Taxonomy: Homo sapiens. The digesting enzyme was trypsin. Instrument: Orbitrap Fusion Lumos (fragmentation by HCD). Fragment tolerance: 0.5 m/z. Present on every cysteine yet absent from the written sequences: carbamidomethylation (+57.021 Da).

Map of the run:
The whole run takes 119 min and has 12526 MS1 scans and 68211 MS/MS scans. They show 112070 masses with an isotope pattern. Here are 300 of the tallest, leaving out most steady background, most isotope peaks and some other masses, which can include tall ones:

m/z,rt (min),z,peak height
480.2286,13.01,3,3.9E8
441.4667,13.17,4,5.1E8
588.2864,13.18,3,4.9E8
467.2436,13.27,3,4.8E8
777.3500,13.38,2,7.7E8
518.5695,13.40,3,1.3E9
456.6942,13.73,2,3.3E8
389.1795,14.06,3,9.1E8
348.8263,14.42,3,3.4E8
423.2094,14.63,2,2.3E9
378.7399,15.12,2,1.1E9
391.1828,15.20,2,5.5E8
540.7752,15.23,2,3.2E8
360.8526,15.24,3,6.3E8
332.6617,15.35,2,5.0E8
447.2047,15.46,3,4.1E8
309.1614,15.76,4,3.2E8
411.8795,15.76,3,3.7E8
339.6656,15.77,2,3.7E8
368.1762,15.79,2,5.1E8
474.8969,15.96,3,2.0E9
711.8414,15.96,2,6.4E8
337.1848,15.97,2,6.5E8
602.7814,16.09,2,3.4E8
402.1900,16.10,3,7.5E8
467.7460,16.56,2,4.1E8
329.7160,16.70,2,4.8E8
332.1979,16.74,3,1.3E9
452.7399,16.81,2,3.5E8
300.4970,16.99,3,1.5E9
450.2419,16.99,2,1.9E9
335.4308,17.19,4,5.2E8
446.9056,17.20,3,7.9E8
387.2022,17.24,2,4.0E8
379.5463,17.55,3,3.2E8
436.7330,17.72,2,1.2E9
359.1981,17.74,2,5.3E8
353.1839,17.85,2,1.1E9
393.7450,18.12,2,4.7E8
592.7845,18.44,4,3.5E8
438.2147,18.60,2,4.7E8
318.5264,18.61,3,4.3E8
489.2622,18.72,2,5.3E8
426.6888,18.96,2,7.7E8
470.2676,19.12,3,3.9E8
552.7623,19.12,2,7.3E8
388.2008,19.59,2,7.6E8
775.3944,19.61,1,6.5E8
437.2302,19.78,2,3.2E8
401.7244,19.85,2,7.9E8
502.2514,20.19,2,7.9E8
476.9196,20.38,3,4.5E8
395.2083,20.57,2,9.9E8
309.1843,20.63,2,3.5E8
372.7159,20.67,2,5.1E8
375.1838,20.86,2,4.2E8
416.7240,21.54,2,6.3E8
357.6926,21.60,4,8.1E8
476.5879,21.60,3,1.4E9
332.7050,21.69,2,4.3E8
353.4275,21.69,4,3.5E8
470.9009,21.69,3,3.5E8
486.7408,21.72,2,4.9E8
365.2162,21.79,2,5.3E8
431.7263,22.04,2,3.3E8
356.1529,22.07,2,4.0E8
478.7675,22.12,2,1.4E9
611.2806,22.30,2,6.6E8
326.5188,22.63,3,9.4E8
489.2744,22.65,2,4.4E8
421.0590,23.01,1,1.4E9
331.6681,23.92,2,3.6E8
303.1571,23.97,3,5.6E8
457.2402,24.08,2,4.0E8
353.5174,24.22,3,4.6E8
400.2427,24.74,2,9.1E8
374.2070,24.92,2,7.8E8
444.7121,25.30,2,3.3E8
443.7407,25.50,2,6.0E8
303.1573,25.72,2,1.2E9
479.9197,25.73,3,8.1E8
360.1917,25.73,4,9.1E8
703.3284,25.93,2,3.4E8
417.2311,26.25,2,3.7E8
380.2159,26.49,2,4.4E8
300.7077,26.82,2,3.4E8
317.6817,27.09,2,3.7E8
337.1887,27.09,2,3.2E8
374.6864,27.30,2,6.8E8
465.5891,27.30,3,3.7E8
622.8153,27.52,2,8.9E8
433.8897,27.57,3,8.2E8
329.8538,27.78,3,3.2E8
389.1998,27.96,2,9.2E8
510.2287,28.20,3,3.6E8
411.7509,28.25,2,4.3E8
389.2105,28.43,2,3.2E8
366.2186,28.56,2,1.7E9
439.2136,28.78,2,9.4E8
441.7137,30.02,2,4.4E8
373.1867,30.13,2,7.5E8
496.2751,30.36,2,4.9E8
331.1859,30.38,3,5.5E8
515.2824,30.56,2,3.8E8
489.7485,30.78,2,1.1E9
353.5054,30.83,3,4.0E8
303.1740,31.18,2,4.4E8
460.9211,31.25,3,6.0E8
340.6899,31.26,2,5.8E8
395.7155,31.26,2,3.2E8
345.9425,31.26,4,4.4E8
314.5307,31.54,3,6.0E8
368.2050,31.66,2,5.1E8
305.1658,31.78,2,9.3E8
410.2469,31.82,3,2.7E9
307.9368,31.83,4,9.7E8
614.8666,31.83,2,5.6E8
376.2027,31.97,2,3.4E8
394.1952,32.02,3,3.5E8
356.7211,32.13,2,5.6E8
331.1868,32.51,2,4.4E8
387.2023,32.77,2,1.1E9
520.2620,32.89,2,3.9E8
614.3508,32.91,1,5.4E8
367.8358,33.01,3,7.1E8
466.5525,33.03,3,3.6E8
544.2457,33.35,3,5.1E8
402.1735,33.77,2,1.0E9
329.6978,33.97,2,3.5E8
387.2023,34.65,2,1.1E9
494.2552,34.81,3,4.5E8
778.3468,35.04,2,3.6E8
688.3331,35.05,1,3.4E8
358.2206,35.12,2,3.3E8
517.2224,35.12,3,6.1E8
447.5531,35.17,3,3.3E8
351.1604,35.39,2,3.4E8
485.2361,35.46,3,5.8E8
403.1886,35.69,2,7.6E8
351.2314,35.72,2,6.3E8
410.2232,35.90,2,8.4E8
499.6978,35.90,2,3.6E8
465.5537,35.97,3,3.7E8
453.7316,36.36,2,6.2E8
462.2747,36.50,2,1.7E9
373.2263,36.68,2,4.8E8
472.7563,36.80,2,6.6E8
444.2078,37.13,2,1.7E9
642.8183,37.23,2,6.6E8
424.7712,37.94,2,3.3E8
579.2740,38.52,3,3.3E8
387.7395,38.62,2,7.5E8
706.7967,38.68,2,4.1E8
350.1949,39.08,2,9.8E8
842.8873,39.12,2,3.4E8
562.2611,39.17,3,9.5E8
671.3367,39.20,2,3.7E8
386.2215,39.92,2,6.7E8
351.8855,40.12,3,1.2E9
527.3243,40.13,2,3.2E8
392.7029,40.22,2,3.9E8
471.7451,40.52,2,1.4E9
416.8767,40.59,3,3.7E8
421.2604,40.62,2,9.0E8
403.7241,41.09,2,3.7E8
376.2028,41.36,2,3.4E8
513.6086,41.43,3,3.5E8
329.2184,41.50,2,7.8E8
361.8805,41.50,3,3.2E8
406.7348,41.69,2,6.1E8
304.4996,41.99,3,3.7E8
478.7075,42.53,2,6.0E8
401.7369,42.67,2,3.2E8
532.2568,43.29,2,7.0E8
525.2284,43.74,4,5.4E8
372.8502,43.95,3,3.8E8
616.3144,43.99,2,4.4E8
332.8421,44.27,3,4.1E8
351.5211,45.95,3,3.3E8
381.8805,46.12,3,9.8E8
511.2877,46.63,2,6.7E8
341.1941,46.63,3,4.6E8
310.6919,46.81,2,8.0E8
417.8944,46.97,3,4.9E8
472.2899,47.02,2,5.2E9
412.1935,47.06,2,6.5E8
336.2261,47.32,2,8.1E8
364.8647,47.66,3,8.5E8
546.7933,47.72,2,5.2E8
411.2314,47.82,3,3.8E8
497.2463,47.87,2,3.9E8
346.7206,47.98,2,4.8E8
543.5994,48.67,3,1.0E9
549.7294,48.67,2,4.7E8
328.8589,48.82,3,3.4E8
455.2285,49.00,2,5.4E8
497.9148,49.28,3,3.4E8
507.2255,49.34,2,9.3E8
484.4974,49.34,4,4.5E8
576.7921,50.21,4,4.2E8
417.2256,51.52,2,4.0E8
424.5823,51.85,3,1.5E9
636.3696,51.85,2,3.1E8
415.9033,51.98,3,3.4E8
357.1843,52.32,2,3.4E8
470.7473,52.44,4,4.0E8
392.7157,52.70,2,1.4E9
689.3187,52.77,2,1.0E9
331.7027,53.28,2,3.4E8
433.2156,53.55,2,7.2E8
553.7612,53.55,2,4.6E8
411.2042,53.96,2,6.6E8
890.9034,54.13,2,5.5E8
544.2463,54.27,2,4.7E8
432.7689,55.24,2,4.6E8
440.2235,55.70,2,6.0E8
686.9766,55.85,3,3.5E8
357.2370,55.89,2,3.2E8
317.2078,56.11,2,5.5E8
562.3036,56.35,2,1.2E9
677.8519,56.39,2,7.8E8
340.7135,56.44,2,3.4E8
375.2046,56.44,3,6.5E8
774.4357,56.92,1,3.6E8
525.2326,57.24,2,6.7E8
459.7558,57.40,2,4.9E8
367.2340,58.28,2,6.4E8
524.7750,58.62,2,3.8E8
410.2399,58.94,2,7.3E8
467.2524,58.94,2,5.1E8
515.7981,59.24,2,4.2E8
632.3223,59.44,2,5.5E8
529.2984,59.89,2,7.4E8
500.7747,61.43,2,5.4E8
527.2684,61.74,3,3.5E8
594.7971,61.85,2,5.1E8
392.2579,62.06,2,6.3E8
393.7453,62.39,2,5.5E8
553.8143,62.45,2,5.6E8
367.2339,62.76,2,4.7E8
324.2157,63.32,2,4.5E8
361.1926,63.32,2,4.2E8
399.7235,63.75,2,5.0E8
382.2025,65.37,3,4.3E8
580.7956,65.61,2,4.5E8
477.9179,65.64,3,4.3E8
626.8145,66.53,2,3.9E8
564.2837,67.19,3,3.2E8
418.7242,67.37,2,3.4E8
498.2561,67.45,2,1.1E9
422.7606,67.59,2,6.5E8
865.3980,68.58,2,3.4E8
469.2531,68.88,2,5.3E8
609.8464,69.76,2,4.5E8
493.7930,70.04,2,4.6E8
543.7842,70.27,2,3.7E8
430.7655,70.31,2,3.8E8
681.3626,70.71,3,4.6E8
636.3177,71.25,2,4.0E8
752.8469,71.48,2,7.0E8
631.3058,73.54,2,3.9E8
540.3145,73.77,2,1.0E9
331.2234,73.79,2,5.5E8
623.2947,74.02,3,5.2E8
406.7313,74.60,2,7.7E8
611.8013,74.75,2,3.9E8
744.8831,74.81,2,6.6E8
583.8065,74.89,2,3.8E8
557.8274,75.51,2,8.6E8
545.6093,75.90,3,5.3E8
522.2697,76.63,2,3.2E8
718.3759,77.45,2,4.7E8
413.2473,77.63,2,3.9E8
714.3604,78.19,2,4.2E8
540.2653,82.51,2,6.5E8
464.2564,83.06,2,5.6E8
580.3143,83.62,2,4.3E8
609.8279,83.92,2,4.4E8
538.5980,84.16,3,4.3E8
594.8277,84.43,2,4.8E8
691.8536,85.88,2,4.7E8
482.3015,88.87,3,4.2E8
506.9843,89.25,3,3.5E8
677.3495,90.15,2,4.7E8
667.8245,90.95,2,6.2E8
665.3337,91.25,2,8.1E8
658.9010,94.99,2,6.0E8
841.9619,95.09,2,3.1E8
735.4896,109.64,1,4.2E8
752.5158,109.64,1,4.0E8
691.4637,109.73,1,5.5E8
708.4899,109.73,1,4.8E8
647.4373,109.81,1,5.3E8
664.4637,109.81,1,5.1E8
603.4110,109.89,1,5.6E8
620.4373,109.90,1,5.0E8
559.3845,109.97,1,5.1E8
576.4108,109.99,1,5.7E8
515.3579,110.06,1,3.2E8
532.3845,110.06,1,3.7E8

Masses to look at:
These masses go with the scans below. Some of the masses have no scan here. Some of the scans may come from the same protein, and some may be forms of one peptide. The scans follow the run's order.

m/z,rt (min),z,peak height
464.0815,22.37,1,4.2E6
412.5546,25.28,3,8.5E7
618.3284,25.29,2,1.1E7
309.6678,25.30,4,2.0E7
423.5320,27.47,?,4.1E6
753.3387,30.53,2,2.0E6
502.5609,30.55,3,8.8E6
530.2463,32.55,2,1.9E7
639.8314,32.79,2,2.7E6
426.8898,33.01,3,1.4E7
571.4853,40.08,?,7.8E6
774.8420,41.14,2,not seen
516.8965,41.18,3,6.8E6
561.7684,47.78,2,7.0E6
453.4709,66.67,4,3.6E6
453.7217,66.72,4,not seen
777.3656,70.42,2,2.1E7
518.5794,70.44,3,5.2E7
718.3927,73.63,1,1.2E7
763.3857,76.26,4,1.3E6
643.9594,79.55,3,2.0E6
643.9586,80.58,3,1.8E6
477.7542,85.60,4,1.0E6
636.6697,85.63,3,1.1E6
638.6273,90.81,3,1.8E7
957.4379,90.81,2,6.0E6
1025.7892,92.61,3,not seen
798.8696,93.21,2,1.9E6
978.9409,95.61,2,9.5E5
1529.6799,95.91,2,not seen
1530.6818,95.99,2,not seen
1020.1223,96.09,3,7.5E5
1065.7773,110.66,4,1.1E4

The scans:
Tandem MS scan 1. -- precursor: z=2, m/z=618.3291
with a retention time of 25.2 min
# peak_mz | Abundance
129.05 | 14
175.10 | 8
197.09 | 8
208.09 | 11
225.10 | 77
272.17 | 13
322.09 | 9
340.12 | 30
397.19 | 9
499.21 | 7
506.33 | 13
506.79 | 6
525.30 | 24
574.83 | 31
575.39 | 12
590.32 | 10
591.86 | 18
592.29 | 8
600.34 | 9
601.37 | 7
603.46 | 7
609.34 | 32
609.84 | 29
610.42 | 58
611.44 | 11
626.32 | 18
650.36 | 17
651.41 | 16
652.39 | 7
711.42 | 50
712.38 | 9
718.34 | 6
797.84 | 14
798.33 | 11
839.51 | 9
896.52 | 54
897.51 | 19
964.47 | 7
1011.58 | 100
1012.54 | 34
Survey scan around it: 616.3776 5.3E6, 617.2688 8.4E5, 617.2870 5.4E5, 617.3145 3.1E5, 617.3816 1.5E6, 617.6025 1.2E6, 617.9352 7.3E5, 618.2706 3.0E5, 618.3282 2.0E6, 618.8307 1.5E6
Leading candidate: SHDGKTPQLPR (confidence 0.99)
Source protein: Myelin expression factor 2 (MYEF2, Q9P2K5)
Peak annotations: [(175.10, "y1"), (197.09, "a2"), (208.09, "b2-NH3"), (225.10, "b2"), (272.17, "y2"), (322.09, "b3-H2O"), (340.12, "b3"), (397.19, "b4"), (506.33, "y9++"), (525.30, "b5"), (574.83, "y10++"), (609.34, "precursor-H2O++"), (610.42, "y5"), (611.44, "y5 iso1"), (626.32, "b6"), (711.42, "y6"), (712.38, "y6 iso1"), (839.51, "y7"), (896.52, "y8"), (897.51, "y8 iso1"), (964.47, "b9"), (1011.58, "y9"), (1012.54, "y9 iso1")]

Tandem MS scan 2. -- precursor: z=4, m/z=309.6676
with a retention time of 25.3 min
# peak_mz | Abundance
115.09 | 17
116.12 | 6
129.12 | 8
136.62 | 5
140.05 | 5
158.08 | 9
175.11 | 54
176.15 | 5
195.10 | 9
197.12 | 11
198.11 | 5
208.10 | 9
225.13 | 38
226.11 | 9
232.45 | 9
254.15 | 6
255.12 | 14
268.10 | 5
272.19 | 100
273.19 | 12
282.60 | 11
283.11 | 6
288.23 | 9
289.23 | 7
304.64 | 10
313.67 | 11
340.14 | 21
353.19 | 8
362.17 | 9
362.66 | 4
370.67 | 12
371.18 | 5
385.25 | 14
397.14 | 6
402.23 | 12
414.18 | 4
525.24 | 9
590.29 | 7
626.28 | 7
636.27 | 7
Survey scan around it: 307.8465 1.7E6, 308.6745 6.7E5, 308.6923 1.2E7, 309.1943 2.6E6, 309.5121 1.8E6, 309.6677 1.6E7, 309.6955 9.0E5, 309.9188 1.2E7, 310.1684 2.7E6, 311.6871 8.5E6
Same neutral mass as scan 1, in a different charge state and at about the same time. Shared peaks include scan 1's b2, b3, b4, b5, b6, y1 and y2.
Leading candidate: SHDGKTPQLPR (confidence 0.99)
Source protein: Myelin expression factor 2 (MYEF2, Q9P2K5)
Peak annotations: [(136.62, "y2++"), (158.08, "y1-NH3"), (175.11, "y1"), (197.12, "a2"), (225.13, "b2"), (255.12, "y2-NH3"), (272.19, "y2"), (304.64, "b6-H2O++"), (313.67, "b6++"), (340.14, "b3"), (353.19, "b7-H2O++"), (362.17, "b7++"), (385.25, "y3"), (397.14, "b4"), (525.24, "b5"), (626.28, "b6")]

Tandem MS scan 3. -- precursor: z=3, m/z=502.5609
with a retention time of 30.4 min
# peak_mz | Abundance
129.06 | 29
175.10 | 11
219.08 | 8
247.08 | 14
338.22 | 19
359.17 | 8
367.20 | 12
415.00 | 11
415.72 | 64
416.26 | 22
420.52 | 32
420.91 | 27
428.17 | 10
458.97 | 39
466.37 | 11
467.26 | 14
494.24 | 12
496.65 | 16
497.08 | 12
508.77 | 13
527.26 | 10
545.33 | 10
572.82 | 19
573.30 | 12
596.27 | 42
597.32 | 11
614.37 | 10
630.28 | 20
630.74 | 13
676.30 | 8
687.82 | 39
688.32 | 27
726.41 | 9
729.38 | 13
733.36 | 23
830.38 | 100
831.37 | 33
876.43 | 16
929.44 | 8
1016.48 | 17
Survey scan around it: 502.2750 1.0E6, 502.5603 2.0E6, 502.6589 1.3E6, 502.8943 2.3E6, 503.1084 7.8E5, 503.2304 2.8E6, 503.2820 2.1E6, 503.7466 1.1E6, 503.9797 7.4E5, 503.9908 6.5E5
Leading candidate: MDDKSVPHEEYR (confidence 0.99)
Source protein: Myelin expression factor 2 (MYEF2, Q9P2K5)
Peak annotations: [(175.10, "y1"), (219.08, "a2"), (247.08, "b2"), (338.22, "y2"), (367.20, "y5++"), (415.72, "y6++"), (420.52, "y10+++"), (458.97, "y11+++"), (467.26, "y3"), (496.65, "precursor-H2O+++"), (508.77, "y8++"), (572.82, "y9++"), (596.27, "y4"), (597.32, "y4 iso1"), (630.28, "y10++"), (676.30, "b6"), (687.82, "y11++"), (733.36, "y5"), (830.38, "y6"), (831.37, "y6 iso1"), (929.44, "y7"), (1016.48, "y8")]

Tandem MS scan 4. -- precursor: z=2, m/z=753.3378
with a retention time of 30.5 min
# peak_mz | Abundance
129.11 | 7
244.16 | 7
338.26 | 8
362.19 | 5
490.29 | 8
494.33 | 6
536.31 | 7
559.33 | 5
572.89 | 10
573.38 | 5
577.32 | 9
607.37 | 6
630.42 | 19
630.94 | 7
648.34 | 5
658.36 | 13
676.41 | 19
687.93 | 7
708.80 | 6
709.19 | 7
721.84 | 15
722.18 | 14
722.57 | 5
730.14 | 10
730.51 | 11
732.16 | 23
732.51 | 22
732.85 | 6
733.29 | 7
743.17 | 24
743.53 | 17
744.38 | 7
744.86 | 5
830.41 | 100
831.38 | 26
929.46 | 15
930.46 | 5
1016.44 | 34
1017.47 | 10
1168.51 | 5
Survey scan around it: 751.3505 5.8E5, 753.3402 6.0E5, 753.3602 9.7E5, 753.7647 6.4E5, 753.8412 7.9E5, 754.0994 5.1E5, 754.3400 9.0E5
The same neutral mass as scan 3, in a different charge state and at about the same time. Shared peaks include scan 3's b6, y2, y6, y7, y8, y9++, y10++ and y11++.
Leading candidate: MDDKSVPHEEYR (confidence 0.99)
Source protein: Myelin expression factor 2 (MYEF2, Q9P2K5)
Peak annotations: [(338.26, "y2"), (362.19, "b3"), (490.29, "b4"), (559.33, "b5-H2O"), (572.89, "y9++"), (577.32, "b5"), (630.42, "y10++"), (648.34, "a6"), (658.36, "b6-H2O"), (676.41, "b6"), (687.93, "y11++"), (830.41, "y6"), (831.38, "y6 iso1"), (929.46, "y7"), (930.46, "y7 iso1"), (1016.44, "y8"), (1017.47, "y8 iso1"), (1168.51, "b10")]

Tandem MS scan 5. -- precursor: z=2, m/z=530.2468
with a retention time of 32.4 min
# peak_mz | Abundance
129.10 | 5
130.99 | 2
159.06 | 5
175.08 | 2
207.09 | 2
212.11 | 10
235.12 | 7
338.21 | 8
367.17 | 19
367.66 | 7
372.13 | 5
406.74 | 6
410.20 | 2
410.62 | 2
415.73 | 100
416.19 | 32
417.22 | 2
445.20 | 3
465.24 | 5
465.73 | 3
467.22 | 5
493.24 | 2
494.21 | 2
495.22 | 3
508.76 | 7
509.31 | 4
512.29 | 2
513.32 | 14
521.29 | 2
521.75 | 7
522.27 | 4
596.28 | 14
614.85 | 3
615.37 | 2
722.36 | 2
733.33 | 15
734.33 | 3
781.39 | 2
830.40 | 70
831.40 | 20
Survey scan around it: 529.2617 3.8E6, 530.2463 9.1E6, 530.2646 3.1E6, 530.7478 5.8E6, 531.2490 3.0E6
Compared with scan 3, the neutral mass is about 446.18 Da lighter. Shared peaks include that scan's y1, y2, y3, y4, y5, y5++, y6 and y6++.
Leading candidate: (carb)-SVPHEEYR (confidence 0.85)
Source protein: Myelin expression factor 2 (MYEF2, Q9P2K5)
Peak annotations: [(130.99, "b1"), (175.08, "y1"), (212.11, "b2-H2O"), (338.21, "y2"), (367.17, "y5++"), (415.73, "y6++"), (465.24, "y7++"), (467.22, "y3"), (521.29, "precursor-H2O++"), (596.28, "y4"), (722.36, "b6"), (733.33, "y5"), (734.33, "y5 iso1"), (830.40, "y6"), (831.40, "y6 iso1")]

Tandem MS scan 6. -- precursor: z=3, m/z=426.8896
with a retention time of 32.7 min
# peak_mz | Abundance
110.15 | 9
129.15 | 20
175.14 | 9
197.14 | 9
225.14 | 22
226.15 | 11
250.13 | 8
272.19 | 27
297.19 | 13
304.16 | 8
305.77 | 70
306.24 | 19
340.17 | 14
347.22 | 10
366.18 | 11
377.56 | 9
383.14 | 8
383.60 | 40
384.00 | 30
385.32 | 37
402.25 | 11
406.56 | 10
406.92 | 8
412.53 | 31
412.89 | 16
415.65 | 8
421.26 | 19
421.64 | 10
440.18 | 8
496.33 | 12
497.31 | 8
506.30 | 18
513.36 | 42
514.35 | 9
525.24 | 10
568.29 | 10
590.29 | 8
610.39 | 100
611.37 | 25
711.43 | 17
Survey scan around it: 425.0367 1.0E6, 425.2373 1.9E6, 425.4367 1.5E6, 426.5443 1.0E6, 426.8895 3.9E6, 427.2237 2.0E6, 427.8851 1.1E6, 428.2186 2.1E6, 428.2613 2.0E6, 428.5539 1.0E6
Against scan 1, the neutral mass is about 43.00 Da heavier. Recurring here: scan 1's y1, y2, y5, y6 and y9++. Shifted by that mass: that scan's b3 to 383.14, b4 to 440.18, b5 to 568.29.
Leading candidate: (carb)-SHDGKTPQLPR (confidence 0.85)
Source protein: Myelin expression factor 2 (MYEF2, Q9P2K5)
Peak annotations: [(110.15, "imm. H"), (175.14, "y1"), (250.13, "b2-H2O"), (272.19, "y2"), (305.77, "y5++"), (383.14, "b3"), (384.00, "b7++"), (385.32, "y3"), (421.26, "precursor-H2O+++"), (440.18, "b4"), (496.33, "y4-NH3"), (506.30, "y9++"), (513.36, "y4"), (514.35, "y4 iso1"), (568.29, "b5"), (610.39, "y5"), (611.37, "y5 iso1"), (711.43, "y6")]

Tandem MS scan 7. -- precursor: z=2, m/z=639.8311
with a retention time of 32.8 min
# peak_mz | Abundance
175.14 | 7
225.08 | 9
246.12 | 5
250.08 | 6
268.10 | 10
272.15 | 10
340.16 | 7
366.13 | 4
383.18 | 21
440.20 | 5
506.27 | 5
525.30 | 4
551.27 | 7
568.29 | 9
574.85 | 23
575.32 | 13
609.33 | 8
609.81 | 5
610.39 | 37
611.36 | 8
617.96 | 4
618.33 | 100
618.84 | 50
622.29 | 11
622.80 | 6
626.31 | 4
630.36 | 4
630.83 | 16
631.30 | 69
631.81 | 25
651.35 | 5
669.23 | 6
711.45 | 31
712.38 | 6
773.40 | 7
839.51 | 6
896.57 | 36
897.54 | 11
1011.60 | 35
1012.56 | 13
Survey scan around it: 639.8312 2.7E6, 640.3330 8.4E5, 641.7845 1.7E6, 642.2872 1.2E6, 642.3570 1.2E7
Same neutral mass as scan 6, in a different charge state and at about the same time. Shared peaks include that scan's b3, b4, b5, y1, y2, y5, y6 and y9++.
Leading candidate: (carb)-SHDGKTPQLPR (confidence 0.90)
Source protein: Myelin expression factor 2 (MYEF2, Q9P2K5)
Peak annotations: [(175.14, "y1"), (250.08, "b2-H2O"), (268.10, "b2"), (272.15, "y2"), (366.13, "b3-NH3"), (383.18, "b3"), (440.20, "b4"), (506.27, "y9++"), (551.27, "b5-NH3"), (568.29, "b5"), (574.85, "y10++"), (610.39, "y5"), (611.36, "y5 iso1"), (631.30, "precursor-H2O++"), (631.81, "precursor-NH3++"), (651.35, "b6-H2O"), (669.23, "b6"), (711.45, "y6"), (712.38, "y6 iso1"), (839.51, "y7"), (896.57, "y8"), (897.54, "y8 iso1"), (1011.60, "y9"), (1012.56, "y9 iso1")]

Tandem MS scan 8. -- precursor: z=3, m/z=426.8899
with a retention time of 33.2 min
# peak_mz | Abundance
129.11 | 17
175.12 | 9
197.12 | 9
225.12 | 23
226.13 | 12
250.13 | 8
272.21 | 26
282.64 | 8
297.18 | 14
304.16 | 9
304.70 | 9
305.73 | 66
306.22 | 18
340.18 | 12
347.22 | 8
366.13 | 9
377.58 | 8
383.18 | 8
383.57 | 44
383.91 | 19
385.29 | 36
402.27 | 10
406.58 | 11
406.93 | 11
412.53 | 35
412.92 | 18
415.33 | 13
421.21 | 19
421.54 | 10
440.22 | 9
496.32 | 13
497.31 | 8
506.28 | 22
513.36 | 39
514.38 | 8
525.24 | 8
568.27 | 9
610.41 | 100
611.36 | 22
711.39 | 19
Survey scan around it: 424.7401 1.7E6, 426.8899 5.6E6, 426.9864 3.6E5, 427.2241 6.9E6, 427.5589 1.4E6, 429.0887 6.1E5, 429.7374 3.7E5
The same neutral mass as scan 7, at another charge and at about the same time. Shared peaks include scan 7's b3, b4, b5, y1, y2, y5, y6 and y9++.
Leading candidate: (carb)-SHDGKTPQLPR (confidence 0.90)
Source protein: Myelin expression factor 2 (MYEF2, Q9P2K5)
Peak annotations: [(175.12, "y1"), (250.13, "b2-H2O"), (272.21, "y2"), (305.73, "y5++"), (377.58, "y10-H2O+++"), (383.18, "b3"), (383.57, "b7++ or y10+++"), (385.29, "y3"), (421.21, "precursor-H2O+++"), (440.22, "b4"), (496.32, "y4-NH3"), (506.28, "y9++"), (513.36, "y4"), (514.38, "y4 iso1"), (568.27, "b5"), (610.41, "y5"), (611.36, "y5 iso1"), (711.39, "y6")]

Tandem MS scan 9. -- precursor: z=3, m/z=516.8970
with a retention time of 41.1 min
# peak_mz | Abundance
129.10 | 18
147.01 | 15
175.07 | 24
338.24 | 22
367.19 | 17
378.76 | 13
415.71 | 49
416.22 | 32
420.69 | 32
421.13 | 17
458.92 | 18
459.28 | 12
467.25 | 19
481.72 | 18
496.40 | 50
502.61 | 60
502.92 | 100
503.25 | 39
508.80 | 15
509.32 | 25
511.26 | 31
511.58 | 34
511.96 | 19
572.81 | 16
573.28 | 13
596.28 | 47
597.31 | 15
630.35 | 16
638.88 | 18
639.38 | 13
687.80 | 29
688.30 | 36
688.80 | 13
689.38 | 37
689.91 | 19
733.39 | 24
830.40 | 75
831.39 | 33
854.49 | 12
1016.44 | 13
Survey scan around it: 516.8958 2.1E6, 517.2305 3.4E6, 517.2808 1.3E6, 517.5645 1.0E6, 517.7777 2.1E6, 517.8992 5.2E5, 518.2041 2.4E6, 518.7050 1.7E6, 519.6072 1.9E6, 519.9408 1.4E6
Against scan 4, the neutral mass is about 43.01 Da heavier. Recurring here: that scan's y2, y6, y8, y9++ and y10++.
Leading candidate: (carb)-MDDKSVPHEEYR (confidence 0.85)
Source protein: Myelin expression factor 2 (MYEF2, Q9P2K5)
Peak annotations: [(147.01, "a1"), (175.07, "b1 or y1"), (338.24, "y2"), (367.19, "y5++"), (415.71, "y6++"), (420.69, "y10+++"), (458.92, "y11+++ or b11+++"), (467.25, "y3"), (508.80, "y8++"), (511.26, "precursor-H2O+++"), (572.81, "y9++"), (596.28, "y4"), (597.31, "y4 iso1"), (630.35, "y10++"), (687.80, "y11++ or b11++"), (733.39, "y5"), (830.40, "y6"), (831.39, "y6 iso1"), (1016.44, "y8")]

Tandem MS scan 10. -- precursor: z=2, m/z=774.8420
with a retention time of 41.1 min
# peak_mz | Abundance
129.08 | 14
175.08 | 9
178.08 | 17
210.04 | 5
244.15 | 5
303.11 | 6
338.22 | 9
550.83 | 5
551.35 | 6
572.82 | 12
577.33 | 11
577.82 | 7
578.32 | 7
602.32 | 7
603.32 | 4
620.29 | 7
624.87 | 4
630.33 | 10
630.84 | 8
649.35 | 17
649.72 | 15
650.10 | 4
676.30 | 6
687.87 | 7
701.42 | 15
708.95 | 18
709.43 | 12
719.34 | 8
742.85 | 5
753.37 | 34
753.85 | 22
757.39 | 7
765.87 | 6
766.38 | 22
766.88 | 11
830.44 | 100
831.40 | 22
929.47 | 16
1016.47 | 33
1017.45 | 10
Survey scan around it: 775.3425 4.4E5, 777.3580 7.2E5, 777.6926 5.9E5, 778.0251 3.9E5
Same neutral mass as scan 9, at another charge and at about the same time. The peaks in common include scan 9's y2, y6, y8, y9++ and y10++.
Leading candidate: (carb)-MDDKSVPHEEYR (confidence 0.85)
Source protein: Myelin expression factor 2 (MYEF2, Q9P2K5)
Peak annotations: [(175.08, "b1 or y1"), (338.22, "y2"), (572.82, "y9++"), (602.32, "b5-H2O"), (620.29, "b5"), (630.33, "y10++"), (701.42, "b6-H2O"), (719.34, "b6"), (765.87, "precursor-H2O++"), (830.44, "y6"), (831.40, "y6 iso1"), (929.47, "y7"), (1016.47, "y8"), (1017.45, "y8 iso1")]

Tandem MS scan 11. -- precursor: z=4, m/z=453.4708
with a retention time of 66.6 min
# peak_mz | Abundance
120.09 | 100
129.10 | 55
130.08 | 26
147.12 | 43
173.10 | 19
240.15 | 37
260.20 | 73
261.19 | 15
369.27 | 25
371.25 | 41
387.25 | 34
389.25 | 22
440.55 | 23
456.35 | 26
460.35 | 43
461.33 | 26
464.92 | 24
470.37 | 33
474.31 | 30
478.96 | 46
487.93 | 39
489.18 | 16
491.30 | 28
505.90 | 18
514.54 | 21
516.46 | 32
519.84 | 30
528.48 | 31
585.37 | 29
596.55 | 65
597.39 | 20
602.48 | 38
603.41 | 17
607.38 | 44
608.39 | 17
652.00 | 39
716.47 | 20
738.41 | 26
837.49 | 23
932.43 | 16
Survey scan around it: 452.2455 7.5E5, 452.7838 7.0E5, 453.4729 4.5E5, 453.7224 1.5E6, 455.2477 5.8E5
Leading candidate: EKFSQCGHVMFAEIK (confidence 0.98)
Source protein: Myelin expression factor 2 (MYEF2, Q9P2K5)
Peak annotations: [(120.09, "imm. F"), (129.10, "y1-H2O"), (147.12, "y1"), (240.15, "b2-H2O"), (260.20, "y2"), (371.25, "y3-H2O"), (387.25, "b3-H2O"), (389.25, "y3"), (440.55, "y11+++"), (460.35, "y4"), (474.31, "b4-H2O"), (478.96, "b8-H2O++ or y8-H2O++"), (487.93, "y8++ or b8++"), (516.46, "y9++"), (528.48, "b9-H2O++"), (596.55, "y10++"), (607.38, "y5"), (608.39, "y5 iso1"), (738.41, "y6"), (837.49, "y7")]

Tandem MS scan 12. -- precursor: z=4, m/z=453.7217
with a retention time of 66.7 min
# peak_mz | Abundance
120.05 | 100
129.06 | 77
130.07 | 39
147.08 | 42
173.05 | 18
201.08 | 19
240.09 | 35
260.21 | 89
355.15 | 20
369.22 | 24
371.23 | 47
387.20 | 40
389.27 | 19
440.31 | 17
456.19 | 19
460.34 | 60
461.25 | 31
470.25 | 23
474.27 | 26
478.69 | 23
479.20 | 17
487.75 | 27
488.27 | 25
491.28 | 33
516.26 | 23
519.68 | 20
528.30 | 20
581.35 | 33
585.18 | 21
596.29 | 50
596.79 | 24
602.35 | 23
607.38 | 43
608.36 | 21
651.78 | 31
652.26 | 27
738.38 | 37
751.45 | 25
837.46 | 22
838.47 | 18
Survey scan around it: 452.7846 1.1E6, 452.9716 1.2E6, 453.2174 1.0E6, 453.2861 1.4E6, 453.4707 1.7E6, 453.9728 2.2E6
Leading candidate: EKFSQCGHVMFAEIK picked at isotope +1 (confidence 0.99)
Source protein: Myelin expression factor 2 (MYEF2, Q9P2K5)
Peak annotations: [(120.05, "imm. F"), (147.08, "y1"), (240.09, "b2-H2O"), (260.21, "y2"), (387.20, "b3-H2O"), (389.27, "y3"), (460.34, "y4"), (474.27, "b4-H2O"), (478.69, "b8-H2O++ or y8-H2O++"), (487.75, "b8++ or y8++"), (516.26, "y9++"), (528.30, "b9-H2O++"), (596.29, "y10++"), (602.35, "b5-H2O"), (607.38, "y5"), (608.36, "y5 iso1"), (738.38, "y6"), (837.46, "y7 or b7")]

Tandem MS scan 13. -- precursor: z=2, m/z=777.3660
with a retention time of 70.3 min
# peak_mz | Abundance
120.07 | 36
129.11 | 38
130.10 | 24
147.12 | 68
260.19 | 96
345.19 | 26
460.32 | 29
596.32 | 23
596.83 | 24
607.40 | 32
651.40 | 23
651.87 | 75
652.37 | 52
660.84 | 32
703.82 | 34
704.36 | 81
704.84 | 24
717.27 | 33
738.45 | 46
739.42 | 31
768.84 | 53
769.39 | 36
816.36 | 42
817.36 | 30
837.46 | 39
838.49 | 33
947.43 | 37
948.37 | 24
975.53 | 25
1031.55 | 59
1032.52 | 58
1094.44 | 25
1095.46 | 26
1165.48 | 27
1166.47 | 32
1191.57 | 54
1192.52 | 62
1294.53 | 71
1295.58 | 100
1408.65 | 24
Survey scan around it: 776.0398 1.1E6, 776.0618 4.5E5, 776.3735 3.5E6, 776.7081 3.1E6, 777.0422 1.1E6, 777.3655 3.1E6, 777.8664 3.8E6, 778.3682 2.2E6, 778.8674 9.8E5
Relative to scan 11, this peptide measures about 257.14 Da lighter. The peaks in common include that scan's y1, y2, y4, y5, y6, y7 and y10++.
Leading candidate: FSQCGHVMFAEIK (confidence 0.99)
Source protein: Myelin expression factor 2 (MYEF2, Q9P2K5)
Peak annotations: [(129.11, "y1-H2O"), (147.12, "y1"), (260.19, "y2"), (345.19, "b3-H2O"), (460.32, "y4"), (596.32, "y10++"), (607.40, "y5"), (651.40, "y11-H2O++"), (703.82, "y12++"), (717.27, "b6"), (738.45, "y6"), (768.84, "precursor-H2O++"), (816.36, "b7"), (837.46, "y7"), (947.43, "b8"), (948.37, "b8 iso1"), (1031.55, "y9"), (1094.44, "b9"), (1165.48, "b10"), (1191.57, "y10"), (1294.53, "b11")]

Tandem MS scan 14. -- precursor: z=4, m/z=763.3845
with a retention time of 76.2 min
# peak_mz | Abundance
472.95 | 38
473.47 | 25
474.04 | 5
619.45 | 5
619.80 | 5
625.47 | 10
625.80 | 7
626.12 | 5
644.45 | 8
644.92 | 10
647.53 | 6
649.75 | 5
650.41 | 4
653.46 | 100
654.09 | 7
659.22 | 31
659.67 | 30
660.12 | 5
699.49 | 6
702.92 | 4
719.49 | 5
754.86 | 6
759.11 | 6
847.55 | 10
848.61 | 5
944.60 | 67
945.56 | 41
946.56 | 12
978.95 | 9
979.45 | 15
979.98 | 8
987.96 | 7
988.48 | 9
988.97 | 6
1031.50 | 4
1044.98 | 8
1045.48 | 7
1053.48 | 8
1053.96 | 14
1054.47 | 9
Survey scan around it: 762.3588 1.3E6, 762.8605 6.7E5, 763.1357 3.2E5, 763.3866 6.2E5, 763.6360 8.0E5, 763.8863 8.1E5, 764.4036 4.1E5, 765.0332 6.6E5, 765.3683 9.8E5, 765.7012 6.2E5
Leading candidate: FSSHTEAQAAIHALHGSQTMPGASSSLVVK picked at isotope +1 (confidence 0.55)
Source protein: CUGBP Elav-like family member 5 (CELF5, Q8N6W0), if the peptide is right
Peak annotations: [(472.95, "y10++"), (625.47, "b18+++"), (659.22, "b19+++"), (719.49, "y7"), (847.55, "y9"), (848.61, "y9 iso1"), (944.60, "y10"), (945.56, "y10 iso1"), (978.95, "b19-H2O++"), (987.96, "b19++"), (1044.98, "b20-NH3++ or b20-H2O++"), (1053.96, "b20++")]

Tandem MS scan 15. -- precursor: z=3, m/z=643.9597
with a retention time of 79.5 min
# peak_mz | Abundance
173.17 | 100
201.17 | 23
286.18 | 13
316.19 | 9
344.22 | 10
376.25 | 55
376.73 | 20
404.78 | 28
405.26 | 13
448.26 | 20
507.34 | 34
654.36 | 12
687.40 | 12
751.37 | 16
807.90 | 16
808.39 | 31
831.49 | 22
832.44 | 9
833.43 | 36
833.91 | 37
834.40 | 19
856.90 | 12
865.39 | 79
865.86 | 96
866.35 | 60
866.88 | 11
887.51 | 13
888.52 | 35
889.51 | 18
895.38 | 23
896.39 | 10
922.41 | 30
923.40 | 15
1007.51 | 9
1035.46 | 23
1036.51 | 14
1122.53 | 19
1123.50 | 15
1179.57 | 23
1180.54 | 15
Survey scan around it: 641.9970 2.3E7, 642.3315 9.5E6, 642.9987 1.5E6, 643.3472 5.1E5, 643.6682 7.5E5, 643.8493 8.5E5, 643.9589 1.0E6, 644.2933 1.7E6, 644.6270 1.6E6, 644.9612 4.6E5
Leading candidate: SIDMDRGFLSGPM(ox)GSGMR (confidence 0.80) or SIDMDRGFLSGPMGSGM(ox)R (confidence 0.05)
Source protein: Myelin expression factor 2 (MYEF2, Q9P2K5)
Peak annotations for the leading candidate: [(173.17, "a2"), (201.17, "b2"), (316.19, "b3"), (376.25, "y7++"), (404.78, "y8++"), (448.26, "y9++"), (507.34, "y5"), (654.36, "y6"), (751.37, "y7"), (807.90, "y15++"), (808.39, "y8"), (865.86, "y16++"), (895.38, "y9"), (896.39, "y9 iso1"), (922.41, "b8"), (923.40, "b8 iso1"), (1035.46, "b9"), (1036.51, "b9 iso1"), (1122.53, "b10"), (1123.50, "b10 iso1"), (1179.57, "b11"), (1180.54, "b11 iso1")]

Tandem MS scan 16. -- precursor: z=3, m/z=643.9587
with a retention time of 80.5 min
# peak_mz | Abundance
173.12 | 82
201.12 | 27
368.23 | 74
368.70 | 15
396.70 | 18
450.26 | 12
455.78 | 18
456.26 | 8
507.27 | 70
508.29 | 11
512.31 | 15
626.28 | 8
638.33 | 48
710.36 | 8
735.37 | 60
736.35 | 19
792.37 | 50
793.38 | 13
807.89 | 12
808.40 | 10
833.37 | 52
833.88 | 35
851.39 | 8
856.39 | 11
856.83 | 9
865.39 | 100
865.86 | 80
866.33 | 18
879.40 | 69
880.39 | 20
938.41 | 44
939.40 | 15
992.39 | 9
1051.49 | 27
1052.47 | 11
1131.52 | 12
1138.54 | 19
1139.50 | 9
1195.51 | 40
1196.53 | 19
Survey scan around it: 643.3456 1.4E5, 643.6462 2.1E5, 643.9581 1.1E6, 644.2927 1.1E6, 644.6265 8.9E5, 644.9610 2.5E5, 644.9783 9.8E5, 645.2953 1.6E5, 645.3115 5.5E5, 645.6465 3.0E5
Leading candidate: SIDM(ox)DRGFLSGPMGSGMR (confidence 0.99)
Source protein: Myelin expression factor 2 (MYEF2, Q9P2K5)
Peak annotations: [(173.12, "a2"), (201.12, "b2"), (450.26, "y4"), (507.27, "y5"), (508.29, "y5 iso1"), (638.33, "y6"), (735.37, "y7"), (736.35, "y7 iso1"), (792.37, "y8"), (793.38, "y8 iso1"), (807.89, "y15++"), (856.39, "y16-H2O++"), (865.39, "y16++"), (879.40, "y9"), (880.39, "y9 iso1"), (938.41, "b8"), (939.40, "b8 iso1"), (992.39, "y10"), (1051.49, "b9"), (1052.47, "b9 iso1"), (1138.54, "b10"), (1195.51, "b11")]

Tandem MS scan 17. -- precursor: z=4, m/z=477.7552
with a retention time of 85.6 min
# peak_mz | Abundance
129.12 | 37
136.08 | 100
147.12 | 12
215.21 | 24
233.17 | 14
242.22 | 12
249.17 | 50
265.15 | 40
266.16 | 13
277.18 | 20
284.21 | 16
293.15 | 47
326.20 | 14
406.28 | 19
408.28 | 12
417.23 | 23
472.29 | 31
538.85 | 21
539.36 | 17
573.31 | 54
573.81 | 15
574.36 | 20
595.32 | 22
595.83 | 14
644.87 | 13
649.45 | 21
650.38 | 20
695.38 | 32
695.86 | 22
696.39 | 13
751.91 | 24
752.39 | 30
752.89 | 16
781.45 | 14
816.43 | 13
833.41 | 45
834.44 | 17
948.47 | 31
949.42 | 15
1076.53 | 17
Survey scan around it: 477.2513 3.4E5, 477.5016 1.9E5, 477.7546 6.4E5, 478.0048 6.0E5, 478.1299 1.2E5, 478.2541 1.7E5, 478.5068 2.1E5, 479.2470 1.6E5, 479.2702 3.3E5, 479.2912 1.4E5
Leading candidate: IYELTVLKDPYTGMHK (confidence 0.99)
Source protein: CUGBP Elav-like family member 5 (CELF5, Q8N6W0)
Peak annotations: [(129.12, "y1-H2O"), (136.08, "imm. Y"), (147.12, "y1"), (249.17, "a2"), (277.18, "b2"), (284.21, "y2"), (406.28, "b3"), (417.23, "y7++ or b7++"), (472.29, "y4"), (573.31, "y5"), (595.32, "y10++"), (644.87, "y11++"), (695.38, "y12++"), (752.39, "y13++"), (816.43, "y14++ or y7-NH3"), (833.41, "y7"), (834.44, "y7 iso1"), (948.47, "y8"), (949.42, "y8 iso1"), (1076.53, "y9")]

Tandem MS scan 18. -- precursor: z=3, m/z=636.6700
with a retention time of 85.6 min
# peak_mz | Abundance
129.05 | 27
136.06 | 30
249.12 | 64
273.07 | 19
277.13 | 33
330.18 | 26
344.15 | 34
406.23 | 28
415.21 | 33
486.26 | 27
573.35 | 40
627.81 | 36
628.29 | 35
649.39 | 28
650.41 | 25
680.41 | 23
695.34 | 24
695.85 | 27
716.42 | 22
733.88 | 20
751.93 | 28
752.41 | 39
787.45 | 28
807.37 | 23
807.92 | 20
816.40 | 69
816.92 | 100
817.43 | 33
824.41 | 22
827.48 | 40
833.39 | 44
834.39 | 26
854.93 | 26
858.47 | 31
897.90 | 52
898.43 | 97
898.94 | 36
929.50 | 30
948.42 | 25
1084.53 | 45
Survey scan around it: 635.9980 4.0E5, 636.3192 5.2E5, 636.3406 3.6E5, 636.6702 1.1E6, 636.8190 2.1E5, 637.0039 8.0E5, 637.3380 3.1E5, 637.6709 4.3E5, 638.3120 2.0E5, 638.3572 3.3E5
Same neutral mass as scan 17, in a different charge state and at about the same time. Recurring here: that scan's b2, b3, y5, y7, y8, y12++ and y13++.
Leading candidate: IYELTVLKDPYTGMHK (confidence 0.99)
Source protein: CUGBP Elav-like family member 5 (CELF5, Q8N6W0)
Peak annotations: [(129.05, "y1-H2O"), (136.06, "imm. Y"), (249.12, "a2"), (277.13, "b2"), (406.23, "b3"), (415.21, "y3"), (573.35, "y5"), (695.85, "y12++"), (751.93, "y13++"), (807.37, "y14-H2O++"), (816.92, "y14++"), (833.39, "y7"), (834.39, "y7 iso1"), (898.43, "y15++"), (948.42, "y8")]

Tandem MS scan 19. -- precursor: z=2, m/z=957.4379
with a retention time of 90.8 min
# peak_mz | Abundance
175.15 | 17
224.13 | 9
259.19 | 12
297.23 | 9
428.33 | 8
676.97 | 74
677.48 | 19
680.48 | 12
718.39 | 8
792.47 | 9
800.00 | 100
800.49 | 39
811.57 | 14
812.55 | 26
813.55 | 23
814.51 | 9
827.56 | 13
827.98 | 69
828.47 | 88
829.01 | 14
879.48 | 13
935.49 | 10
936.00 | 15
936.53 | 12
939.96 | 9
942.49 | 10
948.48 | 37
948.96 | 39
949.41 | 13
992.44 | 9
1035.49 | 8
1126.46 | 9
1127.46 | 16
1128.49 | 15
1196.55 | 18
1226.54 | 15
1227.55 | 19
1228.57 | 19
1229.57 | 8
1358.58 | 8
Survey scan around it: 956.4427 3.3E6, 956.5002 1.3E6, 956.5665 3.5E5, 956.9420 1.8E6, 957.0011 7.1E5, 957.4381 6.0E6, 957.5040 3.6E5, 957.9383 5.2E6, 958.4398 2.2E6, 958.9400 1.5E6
Relative to scan 16, the neutral mass is about 15.99 Da lighter. The peaks in common include scan 16's y8, y9 and y10. Moved by the same mass, divided by the ion's charge: scan 16's b9 to 1035.49, y15++ to 800.00.
Leading candidate: SIDMDRGFLSGPMGSGMR (confidence 0.90)
Source protein: Myelin expression factor 2 (MYEF2, Q9P2K5)
Peak annotations: [(175.15, "y1"), (676.97, "y13++"), (718.39, "b6"), (792.47, "y8"), (800.00, "y15++"), (879.48, "y9"), (948.48, "precursor-H2O++"), (992.44, "y10"), (1035.49, "b9"), (1196.55, "y12")]

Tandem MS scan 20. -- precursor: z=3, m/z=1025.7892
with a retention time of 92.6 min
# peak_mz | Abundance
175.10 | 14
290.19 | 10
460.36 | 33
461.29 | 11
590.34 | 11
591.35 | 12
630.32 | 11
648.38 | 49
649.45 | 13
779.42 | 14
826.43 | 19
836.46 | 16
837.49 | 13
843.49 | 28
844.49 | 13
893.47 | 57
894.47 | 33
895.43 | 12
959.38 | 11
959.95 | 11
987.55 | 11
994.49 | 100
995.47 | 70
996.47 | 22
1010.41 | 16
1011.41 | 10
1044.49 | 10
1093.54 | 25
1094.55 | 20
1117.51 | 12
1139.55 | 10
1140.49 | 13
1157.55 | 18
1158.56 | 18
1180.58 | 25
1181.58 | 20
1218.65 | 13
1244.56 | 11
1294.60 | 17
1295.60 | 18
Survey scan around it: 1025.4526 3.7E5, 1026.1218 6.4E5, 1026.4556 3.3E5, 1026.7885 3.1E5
Leading candidate: IGSSNMGPVGSGISGGM(ox)GSMNSVTGGMGMGLDR picked at isotope +1 (confidence 0.55) or IGSSNMGPVGSGISGGMGSM(ox)NSVTGGMGMGLDR picked at isotope +1 (confidence 0.40)
Source protein: Myelin expression factor 2 (MYEF2, Q9P2K5)
Peak annotations for the leading candidate: [(175.10, "y1"), (290.19, "y2"), (460.36, "y4"), (461.29, "y4 iso1"), (590.34, "b6"), (591.35, "y5"), (630.32, "b7-NH3 or y6-H2O"), (648.38, "y6"), (649.45, "y6 iso1"), (779.42, "y7"), (826.43, "b9-NH3"), (836.46, "y8"), (843.49, "b9"), (844.49, "b9 iso1"), (893.47, "y9"), (894.47, "y9 iso1"), (959.38, "y20++"), (987.55, "b11"), (994.49, "y10"), (995.47, "y10 iso1"), (1044.49, "b12 or y22++"), (1093.54, "y11"), (1094.55, "y11 iso1"), (1139.55, "b26-H2O++ or b13-H2O"), (1180.58, "y12"), (1181.58, "y12 iso1"), (1244.56, "b14"), (1294.60, "y13")]

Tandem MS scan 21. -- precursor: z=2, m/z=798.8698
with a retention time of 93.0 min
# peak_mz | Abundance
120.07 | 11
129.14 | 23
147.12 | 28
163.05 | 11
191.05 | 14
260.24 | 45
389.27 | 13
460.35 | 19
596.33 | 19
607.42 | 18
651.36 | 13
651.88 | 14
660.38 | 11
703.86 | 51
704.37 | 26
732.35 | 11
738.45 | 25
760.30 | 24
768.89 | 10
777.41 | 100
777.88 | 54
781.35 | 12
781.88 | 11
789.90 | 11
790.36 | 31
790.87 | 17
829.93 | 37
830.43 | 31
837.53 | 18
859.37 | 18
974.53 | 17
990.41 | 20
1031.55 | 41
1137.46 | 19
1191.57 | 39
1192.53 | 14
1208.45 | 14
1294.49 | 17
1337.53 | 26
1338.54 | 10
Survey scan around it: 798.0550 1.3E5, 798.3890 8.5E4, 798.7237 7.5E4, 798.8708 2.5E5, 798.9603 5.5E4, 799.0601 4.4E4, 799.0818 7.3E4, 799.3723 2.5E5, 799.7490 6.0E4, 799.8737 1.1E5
Compared with scan 13, the neutral mass is about 43.01 Da heavier. Shared peaks include scan 13's y4, y5, y6, y7, y9, y10, y10++ and y12++. Moved by the same mass: that scan's b6 to 760.30, b7 to 859.37, b8 to 990.41, b9 to 1137.46, b10 to 1208.45.
Leading candidate: (carb)-FSQCGHVMFAEIK (confidence 0.85)
Source protein: Myelin expression factor 2 (MYEF2, Q9P2K5)
Peak annotations: [(120.07, "imm. F"), (129.14, "y1-H2O"), (147.12, "y1"), (163.05, "a1"), (191.05, "b1"), (260.24, "y2"), (389.27, "y3"), (460.35, "y4"), (596.33, "y10++"), (607.42, "y5"), (651.36, "y11-H2O++"), (703.86, "y12++"), (732.35, "a6"), (738.45, "y6"), (760.30, "b6"), (790.36, "precursor-H2O++"), (837.53, "y7"), (859.37, "b7"), (974.53, "y8"), (990.41, "b8"), (1031.55, "y9"), (1137.46, "b9"), (1191.57, "y10"), (1192.53, "y10 iso1"), (1208.45, "b10"), (1337.53, "b11"), (1338.54, "b11 iso1")]

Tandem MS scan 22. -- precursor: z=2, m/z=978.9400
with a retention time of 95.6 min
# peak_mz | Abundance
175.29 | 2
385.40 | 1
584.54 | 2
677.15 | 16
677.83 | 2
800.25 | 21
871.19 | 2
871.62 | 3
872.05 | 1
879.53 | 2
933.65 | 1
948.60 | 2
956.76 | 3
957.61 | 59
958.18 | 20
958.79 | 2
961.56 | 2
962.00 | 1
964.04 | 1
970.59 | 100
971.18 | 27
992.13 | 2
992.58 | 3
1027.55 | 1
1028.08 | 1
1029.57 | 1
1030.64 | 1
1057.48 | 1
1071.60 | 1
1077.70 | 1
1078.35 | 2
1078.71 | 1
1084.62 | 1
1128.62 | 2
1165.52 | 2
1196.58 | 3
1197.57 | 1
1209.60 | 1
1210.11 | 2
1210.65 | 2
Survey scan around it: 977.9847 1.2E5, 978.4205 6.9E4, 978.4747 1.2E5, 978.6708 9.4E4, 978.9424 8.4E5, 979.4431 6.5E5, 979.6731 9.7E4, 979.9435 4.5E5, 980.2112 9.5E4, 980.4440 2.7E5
Leading candidate: (carb)-SIDMDRGFLSGPMGSGMR (confidence 0.35)
Source protein: Myelin expression factor 2 (MYEF2, Q9P2K5), if the peptide is right
Peak annotations: [(677.15, "y13++"), (800.25, "b7-H2O or y15++"), (992.58, "y10"), (1196.58, "y12"), (1197.57, "y12 iso1")]

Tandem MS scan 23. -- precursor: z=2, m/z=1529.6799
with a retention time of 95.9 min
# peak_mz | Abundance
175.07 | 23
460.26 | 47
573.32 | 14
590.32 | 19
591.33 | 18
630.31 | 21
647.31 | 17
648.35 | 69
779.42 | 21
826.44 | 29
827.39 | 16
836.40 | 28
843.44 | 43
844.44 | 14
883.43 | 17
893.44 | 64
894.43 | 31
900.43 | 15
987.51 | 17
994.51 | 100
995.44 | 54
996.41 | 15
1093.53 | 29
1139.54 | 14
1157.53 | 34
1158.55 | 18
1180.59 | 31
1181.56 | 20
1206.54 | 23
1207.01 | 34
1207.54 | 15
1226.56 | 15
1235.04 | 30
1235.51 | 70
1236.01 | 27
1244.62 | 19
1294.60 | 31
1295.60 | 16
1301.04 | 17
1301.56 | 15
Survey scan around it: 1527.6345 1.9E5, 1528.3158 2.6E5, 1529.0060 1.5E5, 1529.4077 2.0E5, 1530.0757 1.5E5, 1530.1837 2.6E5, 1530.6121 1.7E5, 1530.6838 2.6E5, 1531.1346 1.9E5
Leading candidate: IGSSNMGPVGSGISGGMGSMNSVTGGMGMGLDR (confidence 0.99)
Source protein: Myelin expression factor 2 (MYEF2, Q9P2K5)
Peak annotations: [(175.07, "y1"), (460.26, "y4"), (573.32, "y5-H2O or b6-NH3"), (590.32, "b6"), (591.33, "y5"), (630.31, "b7-NH3 or y6-H2O"), (647.31, "b7"), (648.35, "y6"), (779.42, "y7"), (826.44, "b9-NH3"), (827.39, "b9-NH3 iso1"), (836.40, "y8"), (843.44, "b9"), (844.44, "b9 iso1"), (883.43, "b10-NH3"), (893.44, "y9"), (894.43, "y9 iso1"), (900.43, "b10"), (987.51, "b11"), (994.51, "y10"), (995.44, "y10 iso1"), (1093.53, "y11"), (1139.54, "b13-H2O"), (1157.53, "b13"), (1158.55, "b13 iso1"), (1180.59, "y12"), (1181.56, "y12 iso1"), (1207.01, "y26++"), (1226.56, "b14-H2O"), (1235.51, "y27++"), (1244.62, "b14"), (1294.60, "y13"), (1295.60, "y13 iso1"), (1301.56, "b15")]

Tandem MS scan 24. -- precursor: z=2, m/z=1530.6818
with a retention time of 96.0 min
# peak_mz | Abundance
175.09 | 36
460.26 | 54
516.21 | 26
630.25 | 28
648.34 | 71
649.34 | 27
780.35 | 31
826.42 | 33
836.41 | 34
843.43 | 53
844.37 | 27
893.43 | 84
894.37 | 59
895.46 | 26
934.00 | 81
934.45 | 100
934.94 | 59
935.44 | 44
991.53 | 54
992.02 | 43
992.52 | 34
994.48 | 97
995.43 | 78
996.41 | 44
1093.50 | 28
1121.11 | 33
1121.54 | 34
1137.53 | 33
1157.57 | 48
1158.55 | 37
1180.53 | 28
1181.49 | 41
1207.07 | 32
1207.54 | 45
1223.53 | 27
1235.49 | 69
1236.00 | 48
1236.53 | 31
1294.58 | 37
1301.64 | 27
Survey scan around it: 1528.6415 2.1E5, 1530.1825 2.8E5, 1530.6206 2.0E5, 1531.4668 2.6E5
Leading candidate: IGSSNMGPVGSGISGGMGSMNSVTGGMGMGLDR picked at isotope +2 (confidence 0.85)
Source protein: Myelin expression factor 2 (MYEF2, Q9P2K5)
Peak annotations: [(175.09, "y1"), (460.26, "y4"), (630.25, "b7-NH3"), (648.34, "y6"), (649.34, "y6 iso1"), (826.42, "b9-NH3"), (836.41, "y8"), (843.43, "b9"), (844.37, "b9 iso1"), (893.43, "y9"), (894.37, "y9 iso1"), (994.48, "y10"), (995.43, "y10 iso1"), (1093.50, "y11"), (1157.57, "b13"), (1158.55, "b13 iso1"), (1180.53, "y12"), (1294.58, "y13"), (1301.64, "b15")]

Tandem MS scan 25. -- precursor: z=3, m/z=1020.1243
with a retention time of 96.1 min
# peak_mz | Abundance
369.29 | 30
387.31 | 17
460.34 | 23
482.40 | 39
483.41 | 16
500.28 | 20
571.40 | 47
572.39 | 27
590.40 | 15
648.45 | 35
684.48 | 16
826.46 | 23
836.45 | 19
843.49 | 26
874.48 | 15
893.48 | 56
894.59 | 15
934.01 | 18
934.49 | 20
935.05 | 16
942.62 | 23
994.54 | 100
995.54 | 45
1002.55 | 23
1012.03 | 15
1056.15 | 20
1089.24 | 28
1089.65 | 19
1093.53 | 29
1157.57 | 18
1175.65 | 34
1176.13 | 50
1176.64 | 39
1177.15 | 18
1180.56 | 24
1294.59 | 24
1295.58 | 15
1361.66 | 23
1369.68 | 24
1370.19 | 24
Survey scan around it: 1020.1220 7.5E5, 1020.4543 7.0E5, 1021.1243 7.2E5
Same neutral mass as scan 23, in a different charge state and at about the same time. Shared peaks include scan 23's y4, y6, y8, y9, y10, y11, y12 and y13.
Leading candidate: IGSSNMGPVGSGISGGMGSMNSVTGGMGMGLDR (confidence 0.90)
Source protein: Myelin expression factor 2 (MYEF2, Q9P2K5)
Peak annotations: [(460.34, "y4"), (590.40, "b6"), (648.45, "y6"), (826.46, "b9-NH3"), (836.45, "y8"), (843.49, "b9"), (893.48, "y9"), (894.59, "y9 iso1"), (942.62, "y20-H2O++"), (994.54, "y10"), (995.54, "y10 iso1"), (1093.53, "y11"), (1157.57, "b13"), (1180.56, "y12"), (1294.59, "y13"), (1295.58, "y13 iso1")]

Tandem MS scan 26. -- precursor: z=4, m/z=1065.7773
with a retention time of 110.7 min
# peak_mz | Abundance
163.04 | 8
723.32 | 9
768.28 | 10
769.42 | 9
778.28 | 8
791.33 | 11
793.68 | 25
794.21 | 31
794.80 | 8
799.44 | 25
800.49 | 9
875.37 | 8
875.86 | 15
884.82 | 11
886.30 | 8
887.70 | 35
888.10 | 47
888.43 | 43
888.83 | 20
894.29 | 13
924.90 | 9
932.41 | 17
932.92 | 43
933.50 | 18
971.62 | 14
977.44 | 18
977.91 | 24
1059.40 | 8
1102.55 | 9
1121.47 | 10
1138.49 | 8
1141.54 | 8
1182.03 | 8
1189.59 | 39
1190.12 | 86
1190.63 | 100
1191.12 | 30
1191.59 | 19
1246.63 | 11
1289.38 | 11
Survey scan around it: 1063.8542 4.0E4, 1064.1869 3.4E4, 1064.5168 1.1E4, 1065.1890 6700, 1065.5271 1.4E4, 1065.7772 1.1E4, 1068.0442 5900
Leading candidate: DGKSRGM(ox)GTVTFEQAIEAVQAISMFNGQFLFDRPMHVK picked at isotope +1 (confidence 0.45) or DGKSRGMGTVTFEQAIEAVQAISM(ox)FNGQFLFDRPMHVK picked at isotope +1 (confidence 0.10)
Source protein: Myelin expression factor 2 (MYEF2, Q9P2K5), if the peptide is right
Peak annotations for the leading candidate: [(791.33, "b15++"), (888.43, "b9-H2O"), (977.44, "y16++ or a10")]

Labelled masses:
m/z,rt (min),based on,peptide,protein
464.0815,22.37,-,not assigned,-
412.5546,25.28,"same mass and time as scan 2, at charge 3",SHDGKTPQLPR,MYEF2
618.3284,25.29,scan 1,SHDGKTPQLPR,MYEF2
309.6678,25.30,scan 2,SHDGKTPQLPR,MYEF2
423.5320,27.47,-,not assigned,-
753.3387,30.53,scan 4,MDDKSVPHEEYR,MYEF2
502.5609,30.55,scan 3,MDDKSVPHEEYR,MYEF2
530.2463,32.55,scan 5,(carb)-SVPHEEYR,MYEF2
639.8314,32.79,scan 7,(carb)-SHDGKTPQLPR,MYEF2
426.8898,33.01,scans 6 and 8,(carb)-SHDGKTPQLPR,MYEF2
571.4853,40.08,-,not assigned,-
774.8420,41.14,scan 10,(carb)-MDDKSVPHEEYR,MYEF2
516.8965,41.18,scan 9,(carb)-MDDKSVPHEEYR,MYEF2
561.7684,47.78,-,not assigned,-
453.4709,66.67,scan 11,EKFSQCGHVMFAEIK,MYEF2
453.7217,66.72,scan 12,EKFSQCGHVMFAEIK picked at isotope +1,MYEF2
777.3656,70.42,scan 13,FSQCGHVMFAEIK,MYEF2
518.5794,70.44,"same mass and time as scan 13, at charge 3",FSQCGHVMFAEIK,MYEF2
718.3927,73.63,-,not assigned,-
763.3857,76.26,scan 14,FSSHTEAQAAIHALHGSQTMPGASSSLVVK picked at isotope +1 (uncertain),"CELF5, if the peptide is right"
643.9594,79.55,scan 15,SIDMDRGFLSGPM(ox)GSGMR (site uncertain),MYEF2
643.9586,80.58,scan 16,SIDM(ox)DRGFLSGPMGSGMR,MYEF2
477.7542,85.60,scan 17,IYELTVLKDPYTGMHK,CELF5
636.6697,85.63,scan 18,IYELTVLKDPYTGMHK,CELF5
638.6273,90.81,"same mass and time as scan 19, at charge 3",SIDMDRGFLSGPMGSGMR,MYEF2
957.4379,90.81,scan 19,SIDMDRGFLSGPMGSGMR,MYEF2
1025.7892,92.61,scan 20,IGSSNMGPVGSGISGGM(ox)GSMNSVTGGMGMGLDR picked at isotope +1 (site uncertain),MYEF2
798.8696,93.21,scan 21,(carb)-FSQCGHVMFAEIK,MYEF2
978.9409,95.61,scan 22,(carb)-SIDMDRGFLSGPMGSGMR (only a guess),"MYEF2, if the peptide is right"
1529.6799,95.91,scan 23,IGSSNMGPVGSGISGGMGSMNSVTGGMGMGLDR,MYEF2
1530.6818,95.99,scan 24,IGSSNMGPVGSGISGGMGSMNSVTGGMGMGLDR picked at isotope +2,MYEF2
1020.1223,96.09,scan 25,IGSSNMGPVGSGISGGMGSMNSVTGGMGMGLDR,MYEF2
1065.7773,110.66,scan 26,DGKSRGM(ox)GTVTFEQAIEAVQAISMFNGQFLFDRPMHVK picked at isotope +1 (only a guess),"MYEF2, if the peptide is right"

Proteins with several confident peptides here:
- Scans 1, 2, 3, 4, 5, 6, 7, 8, 9, 10, 11, 12, 13, 15, 16, 19, 20, 21, 23, 24 and 25: 7 peptides of Myelin expression factor 2 (MYEF2, Q9P2K5). These scans cover residues 307-329, 447-479, 498-515 and 541-555 of its 600 residues. Scans 22 and 26 may belong here too.